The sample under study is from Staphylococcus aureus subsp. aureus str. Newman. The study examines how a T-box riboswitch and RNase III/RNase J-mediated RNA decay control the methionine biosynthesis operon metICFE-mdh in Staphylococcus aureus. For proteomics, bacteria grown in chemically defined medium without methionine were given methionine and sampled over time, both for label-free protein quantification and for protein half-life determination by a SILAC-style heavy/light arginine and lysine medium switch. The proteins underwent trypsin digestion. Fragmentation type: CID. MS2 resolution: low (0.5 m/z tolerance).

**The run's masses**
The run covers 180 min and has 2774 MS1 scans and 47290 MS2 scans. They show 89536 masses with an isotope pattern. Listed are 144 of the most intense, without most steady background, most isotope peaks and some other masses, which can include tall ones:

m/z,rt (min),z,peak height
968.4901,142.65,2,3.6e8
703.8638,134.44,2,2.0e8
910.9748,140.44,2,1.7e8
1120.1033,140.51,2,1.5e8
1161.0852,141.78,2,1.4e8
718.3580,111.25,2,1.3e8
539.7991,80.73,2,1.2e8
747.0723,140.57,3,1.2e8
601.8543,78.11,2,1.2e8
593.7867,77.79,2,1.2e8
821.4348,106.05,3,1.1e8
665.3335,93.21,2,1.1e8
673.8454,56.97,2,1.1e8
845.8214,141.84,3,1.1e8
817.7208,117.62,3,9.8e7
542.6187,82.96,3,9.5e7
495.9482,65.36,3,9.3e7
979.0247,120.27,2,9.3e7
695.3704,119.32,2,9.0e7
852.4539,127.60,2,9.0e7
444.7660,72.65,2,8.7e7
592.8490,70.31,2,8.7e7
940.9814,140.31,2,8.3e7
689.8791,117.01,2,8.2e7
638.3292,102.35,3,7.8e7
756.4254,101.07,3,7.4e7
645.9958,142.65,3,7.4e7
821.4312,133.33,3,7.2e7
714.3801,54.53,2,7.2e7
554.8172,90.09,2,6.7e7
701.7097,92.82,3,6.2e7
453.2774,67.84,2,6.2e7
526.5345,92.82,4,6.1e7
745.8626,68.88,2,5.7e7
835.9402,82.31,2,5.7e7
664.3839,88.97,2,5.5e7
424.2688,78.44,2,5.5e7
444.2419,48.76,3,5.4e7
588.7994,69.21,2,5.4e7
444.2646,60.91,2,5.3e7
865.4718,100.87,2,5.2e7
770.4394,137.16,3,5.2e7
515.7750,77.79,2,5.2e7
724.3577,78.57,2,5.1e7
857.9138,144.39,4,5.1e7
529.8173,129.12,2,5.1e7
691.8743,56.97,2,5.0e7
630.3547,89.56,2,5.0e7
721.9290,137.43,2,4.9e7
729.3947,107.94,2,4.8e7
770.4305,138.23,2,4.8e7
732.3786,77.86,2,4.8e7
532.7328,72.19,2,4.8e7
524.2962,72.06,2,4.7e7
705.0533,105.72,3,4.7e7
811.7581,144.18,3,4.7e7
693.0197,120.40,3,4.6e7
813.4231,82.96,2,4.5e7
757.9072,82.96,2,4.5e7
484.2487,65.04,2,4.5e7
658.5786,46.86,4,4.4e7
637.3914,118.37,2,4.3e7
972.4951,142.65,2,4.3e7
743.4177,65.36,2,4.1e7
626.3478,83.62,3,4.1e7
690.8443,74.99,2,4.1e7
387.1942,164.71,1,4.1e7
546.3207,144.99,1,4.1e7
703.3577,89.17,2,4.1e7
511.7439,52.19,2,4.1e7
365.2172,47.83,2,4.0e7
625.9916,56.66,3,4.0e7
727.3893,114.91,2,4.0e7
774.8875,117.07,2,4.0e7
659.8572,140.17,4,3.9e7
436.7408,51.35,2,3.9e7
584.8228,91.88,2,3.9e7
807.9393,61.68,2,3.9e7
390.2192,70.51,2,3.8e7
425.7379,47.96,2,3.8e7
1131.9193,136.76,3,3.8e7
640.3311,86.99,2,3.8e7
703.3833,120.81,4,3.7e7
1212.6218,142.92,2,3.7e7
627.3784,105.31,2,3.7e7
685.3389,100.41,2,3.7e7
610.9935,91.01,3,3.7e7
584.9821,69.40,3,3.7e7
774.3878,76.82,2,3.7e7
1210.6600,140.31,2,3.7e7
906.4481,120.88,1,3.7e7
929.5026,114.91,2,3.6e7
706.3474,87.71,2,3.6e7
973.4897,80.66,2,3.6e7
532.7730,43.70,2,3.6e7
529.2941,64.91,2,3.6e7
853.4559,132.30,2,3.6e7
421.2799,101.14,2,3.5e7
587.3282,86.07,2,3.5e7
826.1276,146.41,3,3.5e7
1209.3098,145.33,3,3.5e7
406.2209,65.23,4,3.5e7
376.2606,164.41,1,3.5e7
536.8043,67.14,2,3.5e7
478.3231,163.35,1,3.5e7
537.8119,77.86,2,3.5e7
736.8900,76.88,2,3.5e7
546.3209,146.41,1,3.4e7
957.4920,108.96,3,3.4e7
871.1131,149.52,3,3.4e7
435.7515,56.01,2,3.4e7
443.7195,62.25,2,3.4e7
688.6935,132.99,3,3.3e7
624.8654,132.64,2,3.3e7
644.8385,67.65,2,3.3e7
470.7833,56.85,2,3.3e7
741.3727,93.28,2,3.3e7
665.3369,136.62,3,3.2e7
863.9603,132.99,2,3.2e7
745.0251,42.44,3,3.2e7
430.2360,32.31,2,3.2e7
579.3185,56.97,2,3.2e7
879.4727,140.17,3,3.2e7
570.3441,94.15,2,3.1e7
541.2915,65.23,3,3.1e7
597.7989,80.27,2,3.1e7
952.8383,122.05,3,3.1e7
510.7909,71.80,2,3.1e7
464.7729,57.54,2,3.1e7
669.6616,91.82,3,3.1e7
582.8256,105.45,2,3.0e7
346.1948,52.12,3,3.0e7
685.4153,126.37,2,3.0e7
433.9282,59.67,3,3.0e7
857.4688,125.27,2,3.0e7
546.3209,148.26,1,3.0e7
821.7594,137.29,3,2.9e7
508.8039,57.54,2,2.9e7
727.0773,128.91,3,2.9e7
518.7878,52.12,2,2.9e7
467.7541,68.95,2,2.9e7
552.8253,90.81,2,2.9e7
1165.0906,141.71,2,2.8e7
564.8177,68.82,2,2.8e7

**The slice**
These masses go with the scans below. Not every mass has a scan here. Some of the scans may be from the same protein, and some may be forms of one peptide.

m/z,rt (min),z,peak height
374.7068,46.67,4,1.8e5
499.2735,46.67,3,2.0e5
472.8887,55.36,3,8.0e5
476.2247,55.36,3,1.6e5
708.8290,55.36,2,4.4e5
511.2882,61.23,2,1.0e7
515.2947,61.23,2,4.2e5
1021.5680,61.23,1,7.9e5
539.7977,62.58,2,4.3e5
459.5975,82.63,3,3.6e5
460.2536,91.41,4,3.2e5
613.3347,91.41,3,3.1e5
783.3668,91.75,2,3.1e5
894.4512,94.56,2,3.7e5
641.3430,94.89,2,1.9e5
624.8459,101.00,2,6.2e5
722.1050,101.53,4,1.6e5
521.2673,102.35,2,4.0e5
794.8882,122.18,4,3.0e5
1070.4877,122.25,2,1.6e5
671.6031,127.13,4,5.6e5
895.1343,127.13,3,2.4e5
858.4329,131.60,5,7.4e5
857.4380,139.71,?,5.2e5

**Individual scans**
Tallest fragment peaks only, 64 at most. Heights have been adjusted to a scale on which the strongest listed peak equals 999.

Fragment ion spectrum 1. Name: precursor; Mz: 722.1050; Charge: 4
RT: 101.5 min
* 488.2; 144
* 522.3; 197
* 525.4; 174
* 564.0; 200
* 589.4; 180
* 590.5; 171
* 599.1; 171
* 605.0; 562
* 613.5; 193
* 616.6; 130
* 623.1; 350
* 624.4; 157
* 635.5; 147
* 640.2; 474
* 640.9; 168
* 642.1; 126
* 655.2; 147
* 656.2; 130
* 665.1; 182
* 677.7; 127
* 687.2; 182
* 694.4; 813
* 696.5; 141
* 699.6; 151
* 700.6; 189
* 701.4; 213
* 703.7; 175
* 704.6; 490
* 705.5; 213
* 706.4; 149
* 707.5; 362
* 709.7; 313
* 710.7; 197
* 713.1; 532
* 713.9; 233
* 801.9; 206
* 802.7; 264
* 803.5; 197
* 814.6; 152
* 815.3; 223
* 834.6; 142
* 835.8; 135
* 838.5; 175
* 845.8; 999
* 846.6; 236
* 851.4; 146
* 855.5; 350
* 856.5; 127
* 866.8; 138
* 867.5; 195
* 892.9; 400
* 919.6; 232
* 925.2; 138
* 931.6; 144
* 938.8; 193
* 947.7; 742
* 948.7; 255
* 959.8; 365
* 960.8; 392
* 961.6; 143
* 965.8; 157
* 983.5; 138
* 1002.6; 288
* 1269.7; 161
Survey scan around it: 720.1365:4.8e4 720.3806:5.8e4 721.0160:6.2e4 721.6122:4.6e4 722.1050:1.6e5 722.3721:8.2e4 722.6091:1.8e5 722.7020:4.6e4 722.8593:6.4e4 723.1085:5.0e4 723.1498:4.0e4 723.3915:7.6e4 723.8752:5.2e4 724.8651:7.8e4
Sequence: HLAAELNDQGFSC[Carbamidomethyl]YAPNYPGHGLLLK
How sure: 0.90
Assigned peaks: 522.3 b5; 525.4 b10(2+) or y5-H2O; 599.1 b11(2+); 605.0 y11(2+); 635.5 b6; 801.9 y14(2+); 834.6 y8; 845.8 y15(2+); 855.5 y23(3+); 947.7 y17(2+)

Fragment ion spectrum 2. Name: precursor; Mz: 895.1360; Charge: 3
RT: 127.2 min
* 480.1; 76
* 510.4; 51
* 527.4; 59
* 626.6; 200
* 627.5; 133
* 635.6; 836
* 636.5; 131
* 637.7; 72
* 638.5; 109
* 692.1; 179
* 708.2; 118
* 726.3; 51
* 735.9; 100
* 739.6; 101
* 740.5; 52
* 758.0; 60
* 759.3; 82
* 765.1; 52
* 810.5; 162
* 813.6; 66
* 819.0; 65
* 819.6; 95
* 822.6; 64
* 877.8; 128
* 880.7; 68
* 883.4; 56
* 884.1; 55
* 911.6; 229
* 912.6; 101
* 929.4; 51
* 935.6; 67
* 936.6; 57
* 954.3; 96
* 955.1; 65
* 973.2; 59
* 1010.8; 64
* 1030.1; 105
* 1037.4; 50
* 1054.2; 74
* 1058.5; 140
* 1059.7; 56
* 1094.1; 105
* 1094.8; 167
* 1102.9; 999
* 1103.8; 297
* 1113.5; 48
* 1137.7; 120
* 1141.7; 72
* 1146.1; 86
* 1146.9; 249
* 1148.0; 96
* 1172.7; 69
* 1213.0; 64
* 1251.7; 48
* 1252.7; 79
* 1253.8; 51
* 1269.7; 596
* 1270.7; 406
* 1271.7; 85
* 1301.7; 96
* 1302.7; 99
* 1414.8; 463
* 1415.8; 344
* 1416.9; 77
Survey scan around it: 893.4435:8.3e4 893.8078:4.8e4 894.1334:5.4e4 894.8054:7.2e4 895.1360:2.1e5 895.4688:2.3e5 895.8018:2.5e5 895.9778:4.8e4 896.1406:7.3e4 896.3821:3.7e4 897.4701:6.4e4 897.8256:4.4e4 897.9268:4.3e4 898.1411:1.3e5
Sequence: GGDYSPSIKPWILPNFTALVNHEK
How sure: 0.99
Assigned peaks: 480.1 b5; 510.4 y4-NH3; 527.4 y4; 635.6 y11(2+); 692.1 y12(2+); 708.2 b13(2+); 739.6 y13-H2O(2+) or y6; 810.5 y7; 813.6 b15(2+); 911.6 y8; 912.6 y8 13C; 954.3 y16(2+); 973.2 b18(2+); 1010.8 y17(2+); 1054.2 y18(2+); 1058.5 y9; 1059.7 y9 13C; 1102.9 y19(2+); 1146.1 y20(2+); 1172.7 y10; 1251.7 y11-H2O; 1252.7 y11-NH3; 1253.8 y11-NH3 13C; 1269.7 y11; 1270.7 y11 13C; 1301.7 b12; 1414.8 b13; 1415.8 b13 13C

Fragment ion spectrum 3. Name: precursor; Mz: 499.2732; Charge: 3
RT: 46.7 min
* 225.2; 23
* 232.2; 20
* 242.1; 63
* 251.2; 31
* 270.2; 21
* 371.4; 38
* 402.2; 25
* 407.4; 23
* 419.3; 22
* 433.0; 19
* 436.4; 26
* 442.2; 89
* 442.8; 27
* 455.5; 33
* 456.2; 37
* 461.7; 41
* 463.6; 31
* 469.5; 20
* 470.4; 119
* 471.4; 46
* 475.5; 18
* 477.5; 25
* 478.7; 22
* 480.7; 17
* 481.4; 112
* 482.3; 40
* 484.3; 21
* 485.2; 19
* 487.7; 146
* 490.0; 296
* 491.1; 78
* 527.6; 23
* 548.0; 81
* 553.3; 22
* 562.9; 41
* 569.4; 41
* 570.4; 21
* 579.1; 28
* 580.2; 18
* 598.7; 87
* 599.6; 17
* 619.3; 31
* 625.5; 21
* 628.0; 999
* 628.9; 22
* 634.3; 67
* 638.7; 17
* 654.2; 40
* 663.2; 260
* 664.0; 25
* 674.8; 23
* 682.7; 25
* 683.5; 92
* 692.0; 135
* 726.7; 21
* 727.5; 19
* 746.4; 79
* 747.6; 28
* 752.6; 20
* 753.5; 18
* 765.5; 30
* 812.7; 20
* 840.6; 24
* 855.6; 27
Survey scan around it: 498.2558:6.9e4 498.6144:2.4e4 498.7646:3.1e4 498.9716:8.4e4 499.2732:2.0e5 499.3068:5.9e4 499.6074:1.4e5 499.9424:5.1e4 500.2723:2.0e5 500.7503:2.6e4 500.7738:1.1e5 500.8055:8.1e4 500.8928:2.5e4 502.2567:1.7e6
Sequence: IQC[Carbamidomethyl]IVEAEHLKR
How sure: 0.99
Assigned peaks: 242.1 b2; 402.2 b3; 442.2 y7(2+); 548.0 y9(2+); 553.3 y4; 628.0 y10(2+); 692.0 y11(2+)

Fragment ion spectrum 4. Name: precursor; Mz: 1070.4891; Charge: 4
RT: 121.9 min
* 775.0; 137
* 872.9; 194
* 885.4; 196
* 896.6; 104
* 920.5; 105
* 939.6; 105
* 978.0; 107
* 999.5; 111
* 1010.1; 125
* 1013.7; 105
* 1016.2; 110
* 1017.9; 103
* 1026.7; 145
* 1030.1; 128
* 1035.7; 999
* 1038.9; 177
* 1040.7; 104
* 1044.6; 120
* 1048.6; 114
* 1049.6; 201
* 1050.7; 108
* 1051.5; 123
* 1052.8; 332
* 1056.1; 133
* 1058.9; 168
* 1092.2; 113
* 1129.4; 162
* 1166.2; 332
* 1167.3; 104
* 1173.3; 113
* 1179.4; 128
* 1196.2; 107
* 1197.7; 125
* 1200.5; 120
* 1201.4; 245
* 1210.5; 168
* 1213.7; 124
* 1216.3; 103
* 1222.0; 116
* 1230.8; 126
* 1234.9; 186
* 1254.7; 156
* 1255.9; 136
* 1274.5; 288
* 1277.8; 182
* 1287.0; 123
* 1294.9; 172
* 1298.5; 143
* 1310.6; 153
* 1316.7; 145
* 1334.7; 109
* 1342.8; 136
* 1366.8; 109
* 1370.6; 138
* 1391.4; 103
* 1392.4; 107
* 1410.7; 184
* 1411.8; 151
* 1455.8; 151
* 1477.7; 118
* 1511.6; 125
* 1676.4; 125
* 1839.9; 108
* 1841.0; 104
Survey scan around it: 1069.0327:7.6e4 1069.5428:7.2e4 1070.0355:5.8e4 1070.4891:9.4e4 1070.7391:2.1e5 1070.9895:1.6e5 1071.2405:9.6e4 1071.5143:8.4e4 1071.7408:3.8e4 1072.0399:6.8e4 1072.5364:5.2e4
Sequence: unassigned

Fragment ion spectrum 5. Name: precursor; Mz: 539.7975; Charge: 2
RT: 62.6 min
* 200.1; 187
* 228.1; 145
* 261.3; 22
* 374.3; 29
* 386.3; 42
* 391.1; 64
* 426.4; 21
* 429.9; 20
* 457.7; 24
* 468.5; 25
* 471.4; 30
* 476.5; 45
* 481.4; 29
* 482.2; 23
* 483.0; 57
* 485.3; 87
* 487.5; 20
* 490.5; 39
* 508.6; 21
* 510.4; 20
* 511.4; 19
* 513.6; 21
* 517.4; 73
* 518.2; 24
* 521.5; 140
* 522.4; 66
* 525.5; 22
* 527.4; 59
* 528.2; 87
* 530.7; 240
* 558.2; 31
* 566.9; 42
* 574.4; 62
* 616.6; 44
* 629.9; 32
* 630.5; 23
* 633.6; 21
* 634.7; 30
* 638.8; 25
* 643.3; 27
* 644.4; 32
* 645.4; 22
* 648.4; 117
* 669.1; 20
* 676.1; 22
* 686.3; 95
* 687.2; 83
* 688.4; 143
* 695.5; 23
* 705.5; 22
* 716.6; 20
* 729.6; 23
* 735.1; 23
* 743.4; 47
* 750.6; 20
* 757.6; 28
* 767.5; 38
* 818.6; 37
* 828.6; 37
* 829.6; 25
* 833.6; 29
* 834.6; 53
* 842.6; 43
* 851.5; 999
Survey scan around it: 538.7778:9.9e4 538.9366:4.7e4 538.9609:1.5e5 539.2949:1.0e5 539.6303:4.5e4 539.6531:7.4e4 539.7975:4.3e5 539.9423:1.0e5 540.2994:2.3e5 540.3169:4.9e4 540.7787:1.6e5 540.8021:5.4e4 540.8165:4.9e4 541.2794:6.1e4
Sequence: [Carbamidomethyl]-AVYNSILNK
How sure: 0.60
Could also be: other (0.40)
Assigned peaks: 200.1 a2; 228.1 b2; 261.3 y2; 374.3 y3; 530.7 prec-H2O(2+); 574.4 y5; 688.4 y6; 705.5 b6; 818.6 b7; 833.6 y7-H2O; 851.5 y7

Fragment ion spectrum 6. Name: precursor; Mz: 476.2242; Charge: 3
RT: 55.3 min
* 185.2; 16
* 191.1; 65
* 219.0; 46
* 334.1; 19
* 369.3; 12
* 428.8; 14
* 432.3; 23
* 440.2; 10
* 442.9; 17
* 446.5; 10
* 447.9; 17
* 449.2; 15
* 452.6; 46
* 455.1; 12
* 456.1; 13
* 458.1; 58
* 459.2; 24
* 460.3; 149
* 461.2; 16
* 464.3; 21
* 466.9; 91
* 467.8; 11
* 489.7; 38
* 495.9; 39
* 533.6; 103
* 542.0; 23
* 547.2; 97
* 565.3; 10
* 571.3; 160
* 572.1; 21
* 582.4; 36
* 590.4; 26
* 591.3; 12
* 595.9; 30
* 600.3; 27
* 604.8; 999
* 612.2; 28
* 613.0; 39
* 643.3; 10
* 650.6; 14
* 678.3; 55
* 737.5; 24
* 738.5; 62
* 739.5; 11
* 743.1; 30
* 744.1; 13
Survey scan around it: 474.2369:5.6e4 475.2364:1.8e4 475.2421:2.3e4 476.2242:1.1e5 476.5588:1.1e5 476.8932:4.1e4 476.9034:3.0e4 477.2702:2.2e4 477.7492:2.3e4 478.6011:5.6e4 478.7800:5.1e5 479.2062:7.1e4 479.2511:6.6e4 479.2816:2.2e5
Sequence: AFDDDNVTHVAGR[Label:13C(6)15N(4)]
How sure: 0.99
Assigned peaks: 191.1 a2; 219.0 b2; 432.3 y8(2+); 489.7 y9(2+); 547.2 y10(2+); 604.8 y11(2+)

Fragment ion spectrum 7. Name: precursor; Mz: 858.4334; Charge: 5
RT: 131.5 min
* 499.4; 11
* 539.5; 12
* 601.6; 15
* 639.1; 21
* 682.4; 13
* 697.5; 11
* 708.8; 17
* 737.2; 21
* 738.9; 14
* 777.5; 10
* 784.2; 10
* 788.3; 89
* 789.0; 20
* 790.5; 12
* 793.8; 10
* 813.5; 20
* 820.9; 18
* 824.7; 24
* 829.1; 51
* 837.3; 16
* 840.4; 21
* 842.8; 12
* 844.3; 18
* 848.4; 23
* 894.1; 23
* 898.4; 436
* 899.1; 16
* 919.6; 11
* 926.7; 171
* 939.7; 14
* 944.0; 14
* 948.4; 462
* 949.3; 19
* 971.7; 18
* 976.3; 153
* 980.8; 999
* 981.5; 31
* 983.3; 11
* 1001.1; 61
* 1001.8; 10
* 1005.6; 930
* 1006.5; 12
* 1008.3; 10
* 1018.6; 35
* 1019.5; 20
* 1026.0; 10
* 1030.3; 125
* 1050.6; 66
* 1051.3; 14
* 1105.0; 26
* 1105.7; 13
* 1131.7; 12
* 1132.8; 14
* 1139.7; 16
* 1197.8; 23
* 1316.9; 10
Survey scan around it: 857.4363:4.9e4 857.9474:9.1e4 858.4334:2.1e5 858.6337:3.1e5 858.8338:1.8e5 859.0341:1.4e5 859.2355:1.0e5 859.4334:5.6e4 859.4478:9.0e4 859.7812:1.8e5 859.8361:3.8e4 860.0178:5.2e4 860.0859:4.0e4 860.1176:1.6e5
Sequence: GNVVESIYNYPTHQTFFSSSDKLSIGDVPFIVEESKPR with an M+1 precursor
How sure: 0.90
Assigned peaks: 737.2 y13(2+); 948.4 a9; 976.3 b9

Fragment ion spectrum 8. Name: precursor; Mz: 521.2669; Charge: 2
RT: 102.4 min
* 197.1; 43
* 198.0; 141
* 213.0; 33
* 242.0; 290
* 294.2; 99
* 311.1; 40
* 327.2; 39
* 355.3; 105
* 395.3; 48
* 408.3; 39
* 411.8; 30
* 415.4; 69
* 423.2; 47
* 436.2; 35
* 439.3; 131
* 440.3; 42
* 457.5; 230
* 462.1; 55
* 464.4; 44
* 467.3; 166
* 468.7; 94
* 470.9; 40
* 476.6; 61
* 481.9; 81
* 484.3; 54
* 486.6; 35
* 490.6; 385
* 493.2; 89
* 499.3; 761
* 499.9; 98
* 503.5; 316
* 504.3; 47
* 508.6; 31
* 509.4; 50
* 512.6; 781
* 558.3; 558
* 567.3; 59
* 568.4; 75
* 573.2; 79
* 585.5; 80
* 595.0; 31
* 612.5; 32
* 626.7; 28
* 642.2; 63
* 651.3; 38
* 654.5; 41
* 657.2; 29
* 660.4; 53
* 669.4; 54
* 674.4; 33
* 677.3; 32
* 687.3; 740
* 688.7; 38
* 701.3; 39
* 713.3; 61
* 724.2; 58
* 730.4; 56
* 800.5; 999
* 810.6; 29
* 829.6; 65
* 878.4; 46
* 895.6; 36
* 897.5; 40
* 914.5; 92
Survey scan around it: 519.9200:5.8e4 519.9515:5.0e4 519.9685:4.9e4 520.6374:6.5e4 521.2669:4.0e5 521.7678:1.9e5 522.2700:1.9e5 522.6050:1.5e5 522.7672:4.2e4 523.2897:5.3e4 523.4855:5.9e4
Sequence: [Delta:H(2)C(2)]-TNLETYFK
How sure: 0.80
Could also be: other (0.20)
Assigned peaks: 242.0 b2; 294.2 y2; 327.2 a3; 355.3 b3; 439.3 y3-H2O; 467.3 b4-NH3; 484.3 b4; 512.6 prec-H2O(2+); 558.3 y4; 567.3 b5-H2O; 568.4 b5-NH3; 585.5 b5; 669.4 y5-H2O; 687.3 y5; 730.4 b6-H2O; 800.5 y6; 878.4 b7-NH3; 895.6 b7; 897.5 y7-NH3; 914.5 y7

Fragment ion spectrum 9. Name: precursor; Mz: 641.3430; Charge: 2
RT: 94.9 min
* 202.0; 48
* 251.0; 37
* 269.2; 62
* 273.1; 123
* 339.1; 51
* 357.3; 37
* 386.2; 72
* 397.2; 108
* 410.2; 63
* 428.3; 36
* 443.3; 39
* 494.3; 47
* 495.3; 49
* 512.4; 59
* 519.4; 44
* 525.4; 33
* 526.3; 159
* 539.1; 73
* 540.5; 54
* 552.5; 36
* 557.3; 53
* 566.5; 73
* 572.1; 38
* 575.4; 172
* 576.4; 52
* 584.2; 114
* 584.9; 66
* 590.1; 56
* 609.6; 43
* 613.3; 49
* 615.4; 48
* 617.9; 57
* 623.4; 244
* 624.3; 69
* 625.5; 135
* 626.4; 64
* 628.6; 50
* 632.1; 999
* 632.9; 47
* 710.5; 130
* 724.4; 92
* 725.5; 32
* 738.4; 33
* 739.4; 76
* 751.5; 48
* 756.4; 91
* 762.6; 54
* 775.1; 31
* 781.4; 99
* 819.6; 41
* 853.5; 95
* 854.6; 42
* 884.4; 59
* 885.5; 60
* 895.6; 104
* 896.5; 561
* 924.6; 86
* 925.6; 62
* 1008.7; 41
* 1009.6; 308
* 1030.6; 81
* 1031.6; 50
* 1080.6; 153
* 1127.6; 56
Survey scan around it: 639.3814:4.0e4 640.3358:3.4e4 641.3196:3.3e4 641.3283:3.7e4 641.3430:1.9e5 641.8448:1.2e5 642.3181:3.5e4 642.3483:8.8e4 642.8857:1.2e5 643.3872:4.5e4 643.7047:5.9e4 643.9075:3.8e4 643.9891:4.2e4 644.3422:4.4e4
Sequence: NSAIDAALELEK[Label:13C(6)15N(2)]
How sure: 0.99
Assigned peaks: 202.0 b2; 273.1 b3; 386.2 b4; 397.2 y3; 526.3 y4; 575.4 y11-H2O(2+); 584.2 y11(2+); 615.4 a7; 632.1 prec-H2O(2+); 710.5 y6; 738.4 b8-H2O; 739.4 b8-NH3; 756.4 b8; 781.4 y7; 885.5 b9; 896.5 y8; 1009.6 y9; 1080.6 y10; 1127.6 b11

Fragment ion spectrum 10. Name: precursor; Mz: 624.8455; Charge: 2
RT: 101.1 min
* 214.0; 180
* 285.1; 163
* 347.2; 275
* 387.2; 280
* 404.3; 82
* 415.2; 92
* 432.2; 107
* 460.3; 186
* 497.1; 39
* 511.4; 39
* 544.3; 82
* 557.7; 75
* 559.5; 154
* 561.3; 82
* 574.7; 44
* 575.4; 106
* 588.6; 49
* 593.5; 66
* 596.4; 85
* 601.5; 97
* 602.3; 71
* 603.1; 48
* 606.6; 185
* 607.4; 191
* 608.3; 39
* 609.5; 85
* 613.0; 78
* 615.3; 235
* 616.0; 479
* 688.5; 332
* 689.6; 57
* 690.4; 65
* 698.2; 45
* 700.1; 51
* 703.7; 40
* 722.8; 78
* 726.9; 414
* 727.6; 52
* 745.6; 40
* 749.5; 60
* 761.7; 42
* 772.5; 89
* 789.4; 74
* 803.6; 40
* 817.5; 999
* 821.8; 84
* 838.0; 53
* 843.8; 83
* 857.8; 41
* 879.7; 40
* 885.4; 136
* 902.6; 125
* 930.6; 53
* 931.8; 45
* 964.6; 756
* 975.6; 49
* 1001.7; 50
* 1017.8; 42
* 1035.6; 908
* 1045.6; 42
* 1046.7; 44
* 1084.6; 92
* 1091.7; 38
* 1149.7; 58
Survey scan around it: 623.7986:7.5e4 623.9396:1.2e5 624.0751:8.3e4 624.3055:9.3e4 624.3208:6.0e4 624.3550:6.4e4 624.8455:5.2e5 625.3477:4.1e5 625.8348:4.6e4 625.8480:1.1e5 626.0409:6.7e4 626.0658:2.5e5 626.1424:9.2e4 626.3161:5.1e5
Sequence: VNAFEEVLTVK
How sure: 0.99
Assigned peaks: 214.0 b2; 285.1 b3; 347.2 y3; 404.3 a4; 415.2 b4-NH3; 432.2 b4; 460.3 y4; 544.3 b5-NH3; 559.5 y5; 561.3 b5; 575.4 y10(2+); 616.0 prec-H2O(2+); 688.5 y6; 689.6 y6 13C; 690.4 b6; 789.4 b7; 817.5 y7; 885.4 b8-NH3; 902.6 b8; 964.6 y8; 975.6 a9; 1035.6 y9; 1084.6 b10-H2O; 1149.7 y10

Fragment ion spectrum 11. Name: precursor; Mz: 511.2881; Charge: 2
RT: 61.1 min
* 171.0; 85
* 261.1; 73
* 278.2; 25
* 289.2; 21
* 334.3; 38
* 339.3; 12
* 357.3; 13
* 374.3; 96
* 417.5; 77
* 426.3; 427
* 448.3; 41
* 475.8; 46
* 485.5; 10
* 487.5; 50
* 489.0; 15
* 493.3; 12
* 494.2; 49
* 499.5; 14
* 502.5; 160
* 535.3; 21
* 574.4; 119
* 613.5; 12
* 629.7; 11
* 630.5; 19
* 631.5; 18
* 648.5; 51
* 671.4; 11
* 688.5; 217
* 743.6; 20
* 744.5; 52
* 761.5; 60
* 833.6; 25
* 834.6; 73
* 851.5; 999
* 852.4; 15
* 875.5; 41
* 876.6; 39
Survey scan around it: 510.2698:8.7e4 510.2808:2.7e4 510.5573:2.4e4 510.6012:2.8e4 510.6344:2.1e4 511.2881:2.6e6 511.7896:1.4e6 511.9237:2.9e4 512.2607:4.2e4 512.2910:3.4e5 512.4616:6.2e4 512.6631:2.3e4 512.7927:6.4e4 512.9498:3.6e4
Sequence: AVYNSILNK
How sure: 0.99
Assigned peaks: 171.0 b2; 261.1 y2; 334.3 b3; 374.3 y3; 426.3 y7(2+); 448.3 b4; 475.8 y8(2+); 487.5 y4; 502.5 prec-H2O(2+); 535.3 b5; 574.4 y5; 648.5 b6; 688.5 y6; 744.5 b7-NH3; 761.5 b7; 833.6 y7-H2O; 834.6 y7-NH3; 851.5 y7; 852.4 y7 13C; 875.5 b8

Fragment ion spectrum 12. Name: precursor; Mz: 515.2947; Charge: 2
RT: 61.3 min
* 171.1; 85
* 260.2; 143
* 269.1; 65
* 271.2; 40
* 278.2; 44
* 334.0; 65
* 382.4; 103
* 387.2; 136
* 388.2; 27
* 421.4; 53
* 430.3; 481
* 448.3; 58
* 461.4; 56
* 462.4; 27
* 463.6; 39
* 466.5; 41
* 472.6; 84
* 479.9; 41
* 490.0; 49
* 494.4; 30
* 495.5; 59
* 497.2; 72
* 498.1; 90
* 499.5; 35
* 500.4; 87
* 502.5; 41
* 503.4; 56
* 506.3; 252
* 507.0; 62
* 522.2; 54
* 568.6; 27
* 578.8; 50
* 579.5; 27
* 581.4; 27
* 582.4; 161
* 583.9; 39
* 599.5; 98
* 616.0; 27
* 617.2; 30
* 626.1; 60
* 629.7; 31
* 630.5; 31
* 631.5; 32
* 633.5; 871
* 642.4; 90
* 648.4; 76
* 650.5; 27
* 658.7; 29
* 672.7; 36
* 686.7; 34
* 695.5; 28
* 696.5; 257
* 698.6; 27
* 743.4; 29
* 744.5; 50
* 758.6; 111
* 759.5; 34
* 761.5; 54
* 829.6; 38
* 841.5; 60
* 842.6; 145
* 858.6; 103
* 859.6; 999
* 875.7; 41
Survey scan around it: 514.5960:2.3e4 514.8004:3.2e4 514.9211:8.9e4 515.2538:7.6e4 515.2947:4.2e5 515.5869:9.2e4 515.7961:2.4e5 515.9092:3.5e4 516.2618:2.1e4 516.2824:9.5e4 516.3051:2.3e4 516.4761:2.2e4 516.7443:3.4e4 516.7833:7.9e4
Against scan 11, the neutral mass is about 8.01 Da heavier. Recurring here: scan 11's b2, b4, b6, b7 and b8. Shifted by that mass: scan 11's y2 to 269.1, y3 to 382.4, y4 to 495.5, y5 to 582.4, y6 to 696.5.
Sequence: AVYNSILNK[Label:13C(6)15N(2)]
How sure: 0.99
Assigned peaks: 171.1 b2; 269.1 y2; 382.4 y3; 430.3 y7(2+) or b4-H2O; 448.3 b4; 495.5 y4; 506.3 prec-H2O(2+); 582.4 y5; 648.4 b6; 696.5 y6; 743.4 b7-H2O; 744.5 b7-NH3; 761.5 b7; 841.5 y7-H2O; 842.6 y7-NH3; 858.6 b8-NH3; 859.6 y7; 875.7 b8

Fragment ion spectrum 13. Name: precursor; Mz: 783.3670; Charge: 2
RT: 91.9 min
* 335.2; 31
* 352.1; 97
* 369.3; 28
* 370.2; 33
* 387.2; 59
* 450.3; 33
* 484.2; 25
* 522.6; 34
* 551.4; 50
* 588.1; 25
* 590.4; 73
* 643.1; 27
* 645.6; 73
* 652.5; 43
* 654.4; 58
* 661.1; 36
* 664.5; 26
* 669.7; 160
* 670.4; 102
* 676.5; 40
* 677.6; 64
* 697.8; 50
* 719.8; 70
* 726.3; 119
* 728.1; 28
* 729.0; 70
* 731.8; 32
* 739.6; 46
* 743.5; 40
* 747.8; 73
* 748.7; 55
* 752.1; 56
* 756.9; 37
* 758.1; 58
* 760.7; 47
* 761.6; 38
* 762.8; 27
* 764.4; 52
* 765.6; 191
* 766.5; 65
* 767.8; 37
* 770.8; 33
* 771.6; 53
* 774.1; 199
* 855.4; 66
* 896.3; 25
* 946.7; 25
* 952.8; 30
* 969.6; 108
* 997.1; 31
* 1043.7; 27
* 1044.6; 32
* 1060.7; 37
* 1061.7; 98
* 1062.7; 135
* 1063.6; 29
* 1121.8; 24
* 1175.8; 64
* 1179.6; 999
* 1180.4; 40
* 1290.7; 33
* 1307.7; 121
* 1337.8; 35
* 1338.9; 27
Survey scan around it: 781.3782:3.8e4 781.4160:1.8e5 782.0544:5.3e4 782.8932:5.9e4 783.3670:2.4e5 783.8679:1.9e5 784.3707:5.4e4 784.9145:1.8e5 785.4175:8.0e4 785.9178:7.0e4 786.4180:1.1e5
Sequence: [Carbamidomethyl]-NSQPLNEYIDGMK
How sure: 0.85
Could also be: other (0.15)
Assigned peaks: 335.2 y3; 369.3 b3-H2O; 370.2 b3-NH3; 387.2 b3; 450.3 y4; 590.4 y10(2+); 654.4 y11(2+); 726.3 y6; 855.4 y7; 969.6 y8; 1179.6 y10; 1290.7 y11-NH3; 1307.7 y11

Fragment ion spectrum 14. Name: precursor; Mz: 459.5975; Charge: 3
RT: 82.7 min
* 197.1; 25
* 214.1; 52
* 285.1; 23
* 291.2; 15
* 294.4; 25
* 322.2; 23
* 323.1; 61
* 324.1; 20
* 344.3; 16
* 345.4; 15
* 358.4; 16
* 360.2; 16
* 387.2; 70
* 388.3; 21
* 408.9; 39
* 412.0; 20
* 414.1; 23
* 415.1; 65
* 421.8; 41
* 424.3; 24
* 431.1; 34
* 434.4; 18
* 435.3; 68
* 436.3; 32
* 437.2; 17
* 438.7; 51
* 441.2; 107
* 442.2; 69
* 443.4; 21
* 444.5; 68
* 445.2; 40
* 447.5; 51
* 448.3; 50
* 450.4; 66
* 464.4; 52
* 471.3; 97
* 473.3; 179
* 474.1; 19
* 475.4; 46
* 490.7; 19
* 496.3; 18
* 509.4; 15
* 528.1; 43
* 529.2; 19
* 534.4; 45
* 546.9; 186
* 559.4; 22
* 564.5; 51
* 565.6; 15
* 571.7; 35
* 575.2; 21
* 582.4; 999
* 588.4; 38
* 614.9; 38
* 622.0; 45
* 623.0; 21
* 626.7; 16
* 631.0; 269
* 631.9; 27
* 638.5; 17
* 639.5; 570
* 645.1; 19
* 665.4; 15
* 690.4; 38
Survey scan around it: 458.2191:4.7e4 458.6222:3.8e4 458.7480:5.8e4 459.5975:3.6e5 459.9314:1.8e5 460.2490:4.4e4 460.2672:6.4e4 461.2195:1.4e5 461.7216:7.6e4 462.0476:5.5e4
Against scan 10, this peptide measures about 128.09 Da heavier. Recurring here: scan 10's b2, b3 and b6. Moved by the same mass, divided by the ion's charge: scan 10's y3 to 475.4 (y4 here), y4 to 588.4 (y5 here), y10(2+) to 639.5 (y11(2+) here).
Sequence: VNAFEEVLTVKK
How sure: 0.99
Assigned peaks: 214.1 b2; 285.1 b3; 473.3 y8(2+); 475.4 y4; 546.9 y9(2+); 582.4 y10(2+); 588.4 y5; 639.5 y11(2+); 690.4 b6

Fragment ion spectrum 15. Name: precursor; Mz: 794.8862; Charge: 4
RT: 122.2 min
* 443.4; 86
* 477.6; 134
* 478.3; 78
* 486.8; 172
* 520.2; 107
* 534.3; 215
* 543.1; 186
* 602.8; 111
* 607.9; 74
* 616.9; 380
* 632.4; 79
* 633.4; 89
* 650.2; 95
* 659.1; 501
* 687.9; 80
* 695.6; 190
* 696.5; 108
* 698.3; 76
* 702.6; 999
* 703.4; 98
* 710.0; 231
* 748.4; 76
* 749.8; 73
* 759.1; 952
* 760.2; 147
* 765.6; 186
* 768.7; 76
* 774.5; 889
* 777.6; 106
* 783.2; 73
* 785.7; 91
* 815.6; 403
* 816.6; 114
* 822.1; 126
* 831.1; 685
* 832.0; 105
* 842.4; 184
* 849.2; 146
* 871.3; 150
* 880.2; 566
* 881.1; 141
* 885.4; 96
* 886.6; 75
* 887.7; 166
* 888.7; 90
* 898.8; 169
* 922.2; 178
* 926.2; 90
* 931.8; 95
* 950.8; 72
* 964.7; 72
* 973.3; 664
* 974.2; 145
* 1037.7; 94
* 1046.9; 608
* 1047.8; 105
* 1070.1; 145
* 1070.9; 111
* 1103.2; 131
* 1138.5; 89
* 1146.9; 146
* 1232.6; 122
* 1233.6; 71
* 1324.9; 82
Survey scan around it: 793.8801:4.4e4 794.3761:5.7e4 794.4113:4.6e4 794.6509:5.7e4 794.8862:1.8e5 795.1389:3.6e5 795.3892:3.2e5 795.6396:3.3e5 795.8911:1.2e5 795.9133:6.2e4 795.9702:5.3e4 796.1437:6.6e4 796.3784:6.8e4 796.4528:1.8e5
Sequence: unidentified

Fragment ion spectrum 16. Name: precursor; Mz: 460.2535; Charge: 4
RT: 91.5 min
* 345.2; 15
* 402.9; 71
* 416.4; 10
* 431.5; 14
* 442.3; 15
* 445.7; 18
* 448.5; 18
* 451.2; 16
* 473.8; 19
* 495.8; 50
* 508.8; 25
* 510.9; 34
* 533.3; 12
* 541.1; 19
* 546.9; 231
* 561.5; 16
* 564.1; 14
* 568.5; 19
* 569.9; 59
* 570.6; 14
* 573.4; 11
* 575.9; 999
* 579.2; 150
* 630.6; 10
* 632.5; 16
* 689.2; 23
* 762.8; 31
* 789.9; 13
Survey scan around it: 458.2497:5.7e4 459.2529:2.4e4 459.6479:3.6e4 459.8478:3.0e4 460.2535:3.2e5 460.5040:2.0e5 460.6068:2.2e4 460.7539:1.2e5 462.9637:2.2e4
Sequence: LSNFLKDSEDKLTSIK
How sure: 0.99
Assigned peaks: 402.9 y7(2+); 510.9 y9(2+); 546.9 y14(3+); 689.2 y12(2+); 762.8 y13(2+)

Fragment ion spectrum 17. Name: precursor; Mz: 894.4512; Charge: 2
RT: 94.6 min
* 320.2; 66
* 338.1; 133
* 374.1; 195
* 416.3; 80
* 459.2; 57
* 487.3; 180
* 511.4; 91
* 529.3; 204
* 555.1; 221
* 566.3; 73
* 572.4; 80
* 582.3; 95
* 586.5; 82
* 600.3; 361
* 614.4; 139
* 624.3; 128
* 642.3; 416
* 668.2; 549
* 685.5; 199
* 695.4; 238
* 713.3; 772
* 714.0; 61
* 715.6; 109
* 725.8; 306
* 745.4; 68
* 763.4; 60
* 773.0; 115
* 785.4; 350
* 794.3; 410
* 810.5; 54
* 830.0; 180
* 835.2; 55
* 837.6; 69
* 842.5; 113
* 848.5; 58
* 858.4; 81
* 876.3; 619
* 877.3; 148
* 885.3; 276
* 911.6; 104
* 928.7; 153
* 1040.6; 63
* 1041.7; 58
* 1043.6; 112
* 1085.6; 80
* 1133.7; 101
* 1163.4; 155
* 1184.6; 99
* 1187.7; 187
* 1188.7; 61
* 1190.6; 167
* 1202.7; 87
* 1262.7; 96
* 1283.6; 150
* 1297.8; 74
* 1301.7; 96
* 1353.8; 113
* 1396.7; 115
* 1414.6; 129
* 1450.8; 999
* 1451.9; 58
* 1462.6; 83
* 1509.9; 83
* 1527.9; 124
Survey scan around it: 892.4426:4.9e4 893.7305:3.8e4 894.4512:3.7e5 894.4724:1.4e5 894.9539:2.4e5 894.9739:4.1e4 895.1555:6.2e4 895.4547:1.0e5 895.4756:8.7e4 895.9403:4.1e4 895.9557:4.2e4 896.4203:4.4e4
Sequence: EAHPYFDQDVVIIGGK
How sure: 0.99
Assigned peaks: 320.2 b3-H2O; 338.1 b3; 374.1 y4; 487.3 y5; 586.5 y6; 685.5 y7; 725.8 y13(2+); 745.4 b6; 785.4 y14-H2O(2+); 794.3 y14(2+); 830.0 y15(2+); 842.5 b7-H2O; 885.3 prec-H2O(2+); 911.6 y9-NH3; 928.7 y9; 1043.6 y10; 1184.6 b10-H2O; 1190.6 y11; 1202.7 b10; 1283.6 b11-H2O; 1301.7 b11; 1353.8 y12; 1396.7 b12-H2O; 1414.6 b12; 1450.8 y13; 1451.9 y13 13C; 1509.9 b13-H2O; 1527.9 b13

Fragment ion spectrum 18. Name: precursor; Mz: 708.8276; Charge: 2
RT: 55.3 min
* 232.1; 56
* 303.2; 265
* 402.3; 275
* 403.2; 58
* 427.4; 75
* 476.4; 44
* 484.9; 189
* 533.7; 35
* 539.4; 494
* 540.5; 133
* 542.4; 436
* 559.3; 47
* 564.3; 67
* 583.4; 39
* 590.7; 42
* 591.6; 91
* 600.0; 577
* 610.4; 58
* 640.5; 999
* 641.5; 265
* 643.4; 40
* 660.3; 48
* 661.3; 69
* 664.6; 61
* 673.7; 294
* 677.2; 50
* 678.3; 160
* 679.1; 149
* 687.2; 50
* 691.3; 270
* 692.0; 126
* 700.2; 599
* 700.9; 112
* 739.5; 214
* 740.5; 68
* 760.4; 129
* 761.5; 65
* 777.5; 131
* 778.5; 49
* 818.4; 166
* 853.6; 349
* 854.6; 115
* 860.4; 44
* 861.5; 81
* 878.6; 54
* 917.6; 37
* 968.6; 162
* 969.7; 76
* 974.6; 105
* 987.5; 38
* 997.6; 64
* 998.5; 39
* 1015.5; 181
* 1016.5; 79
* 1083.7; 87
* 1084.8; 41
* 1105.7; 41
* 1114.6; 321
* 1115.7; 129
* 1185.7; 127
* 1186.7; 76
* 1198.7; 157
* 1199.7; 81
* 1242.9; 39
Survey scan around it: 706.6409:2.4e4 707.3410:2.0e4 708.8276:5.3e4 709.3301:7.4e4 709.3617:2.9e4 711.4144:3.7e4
Relative to scan 6, this peptide measures about 10.01 Da lighter. Shifted by that mass, divided by the ion's charge: that scan's y8(2+) to 427.4, y9(2+) to 484.9, y10(2+) to 542.4, y11(2+) to 600.0.
Sequence: AFDDDNVTHVAGR
How sure: 0.99
Assigned peaks: 232.1 y2; 303.2 y3; 402.3 y4; 403.2 y4 13C; 427.4 y8(2+); 484.9 y9(2+); 539.4 y5; 540.5 y5 13C; 542.4 y10(2+); 564.3 b5; 600.0 y11(2+); 640.5 y6; 641.5 y6 13C; 660.3 b6-H2O; 661.3 b6-NH3; 673.7 y12(2+); 678.3 b6; 700.2 prec-H2O(2+); 739.5 y7; 740.5 y7 13C; 760.4 b7-NH3; 761.5 b7-NH3 13C; 777.5 b7; 778.5 b7 13C; 853.6 y8; 854.6 y8 13C; 860.4 b8-H2O; 861.5 b8-NH3; 878.6 b8; 968.6 y9; 969.7 y9 13C; 987.5 a9; 997.6 b9-H2O; 1015.5 b9; 1016.5 b9 13C; 1083.7 y10; 1084.8 y10 13C; 1114.6 b10; 1115.7 b10 13C; 1185.7 b11; 1186.7 b11 13C; 1198.7 y11; 1199.7 y11 13C

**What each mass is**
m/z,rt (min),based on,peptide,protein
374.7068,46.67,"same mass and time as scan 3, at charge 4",IQC[Carbamidomethyl]IVEAEHLKR,gmk
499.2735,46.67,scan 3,IQC[Carbamidomethyl]IVEAEHLKR,gmk
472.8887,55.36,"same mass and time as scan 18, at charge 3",AFDDDNVTHVAGR,ychF
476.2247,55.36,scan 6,AFDDDNVTHVAGR[Label:13C(6)15N(4)],ychF
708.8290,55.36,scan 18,AFDDDNVTHVAGR,ychF
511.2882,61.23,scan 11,AVYNSILNK,Thioredoxin (W8UWE2)
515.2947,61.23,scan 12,AVYNSILNK[Label:13C(6)15N(2)],Thioredoxin (W8UWE2)
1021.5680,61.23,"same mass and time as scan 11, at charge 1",AVYNSILNK,Thioredoxin (W8UWE2)
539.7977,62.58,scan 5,[Carbamidomethyl]-AVYNSILNK (uncertain),"Thioredoxin (W8UWE2), if the peptide is right"
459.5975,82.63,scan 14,VNAFEEVLTVKK,Pyridine nucleotide-disulphide oxidoreductase (A0A0H3K8L5)
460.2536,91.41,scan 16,LSNFLKDSEDKLTSIK,Polyribonucleotide nucleotidyltransferase (A0A0H3K746)
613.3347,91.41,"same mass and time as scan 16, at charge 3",LSNFLKDSEDKLTSIK,Polyribonucleotide nucleotidyltransferase (A0A0H3K746)
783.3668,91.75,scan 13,[Carbamidomethyl]-NSQPLNEYIDGMK,Thioredoxin (W8UWE2)
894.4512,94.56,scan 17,EAHPYFDQDVVIIGGK,Pyridine nucleotide-disulphide oxidoreductase (A0A0H3K8L5)
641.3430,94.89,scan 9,NSAIDAALELEK[Label:13C(6)15N(2)],Pyridine nucleotide-disulphide oxidoreductase (A0A0H3K8L5)
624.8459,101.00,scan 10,VNAFEEVLTVK,Pyridine nucleotide-disulphide oxidoreductase (A0A0H3K8L5)
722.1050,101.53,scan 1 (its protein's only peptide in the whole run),HLAAELNDQGFSC[Carbamidomethyl]YAPNYPGHGLLLK,Serine aminopeptidase S33 domain-containing protein (A0A0H3K6C1) (rests on one peptide)
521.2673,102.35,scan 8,[Delta:H(2)C(2)]-TNLETYFK (uncertain),"Thioredoxin (W8UWE2), if the peptide is right"
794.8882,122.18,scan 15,not assigned,-
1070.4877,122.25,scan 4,not assigned,-
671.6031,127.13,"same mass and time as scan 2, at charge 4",GGDYSPSIKPWILPNFTALVNHEK,Pyridine nucleotide-disulphide oxidoreductase (A0A0H3K8L5)
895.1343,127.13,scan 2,GGDYSPSIKPWILPNFTALVNHEK,Pyridine nucleotide-disulphide oxidoreductase (A0A0H3K8L5)
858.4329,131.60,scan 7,GNVVESIYNYPTHQTFFSSSDKLSIGDVPFIVEESKPR with an M+1 precursor,Pyridine nucleotide-disulphide oxidoreductase (A0A0H3K8L5)
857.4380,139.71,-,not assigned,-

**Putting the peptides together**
- Scans 2, 7, 9, 10, 14 and 17: 6 peptides of Pyridine nucleotide-disulphide oxidoreductase (NWMN_1388, A0A0H3K8L5). These scans cover residues 35-72, 91-102, 150-177 and 188-211 of its 328 residues.
- Scans 11, 12 and 13: 2 peptides of Thioredoxin (ACR79_12645, W8UWE2). These scans cover residues 10-22 and 175-183 of its 187 residues. Scans 5 and 8 may belong here too.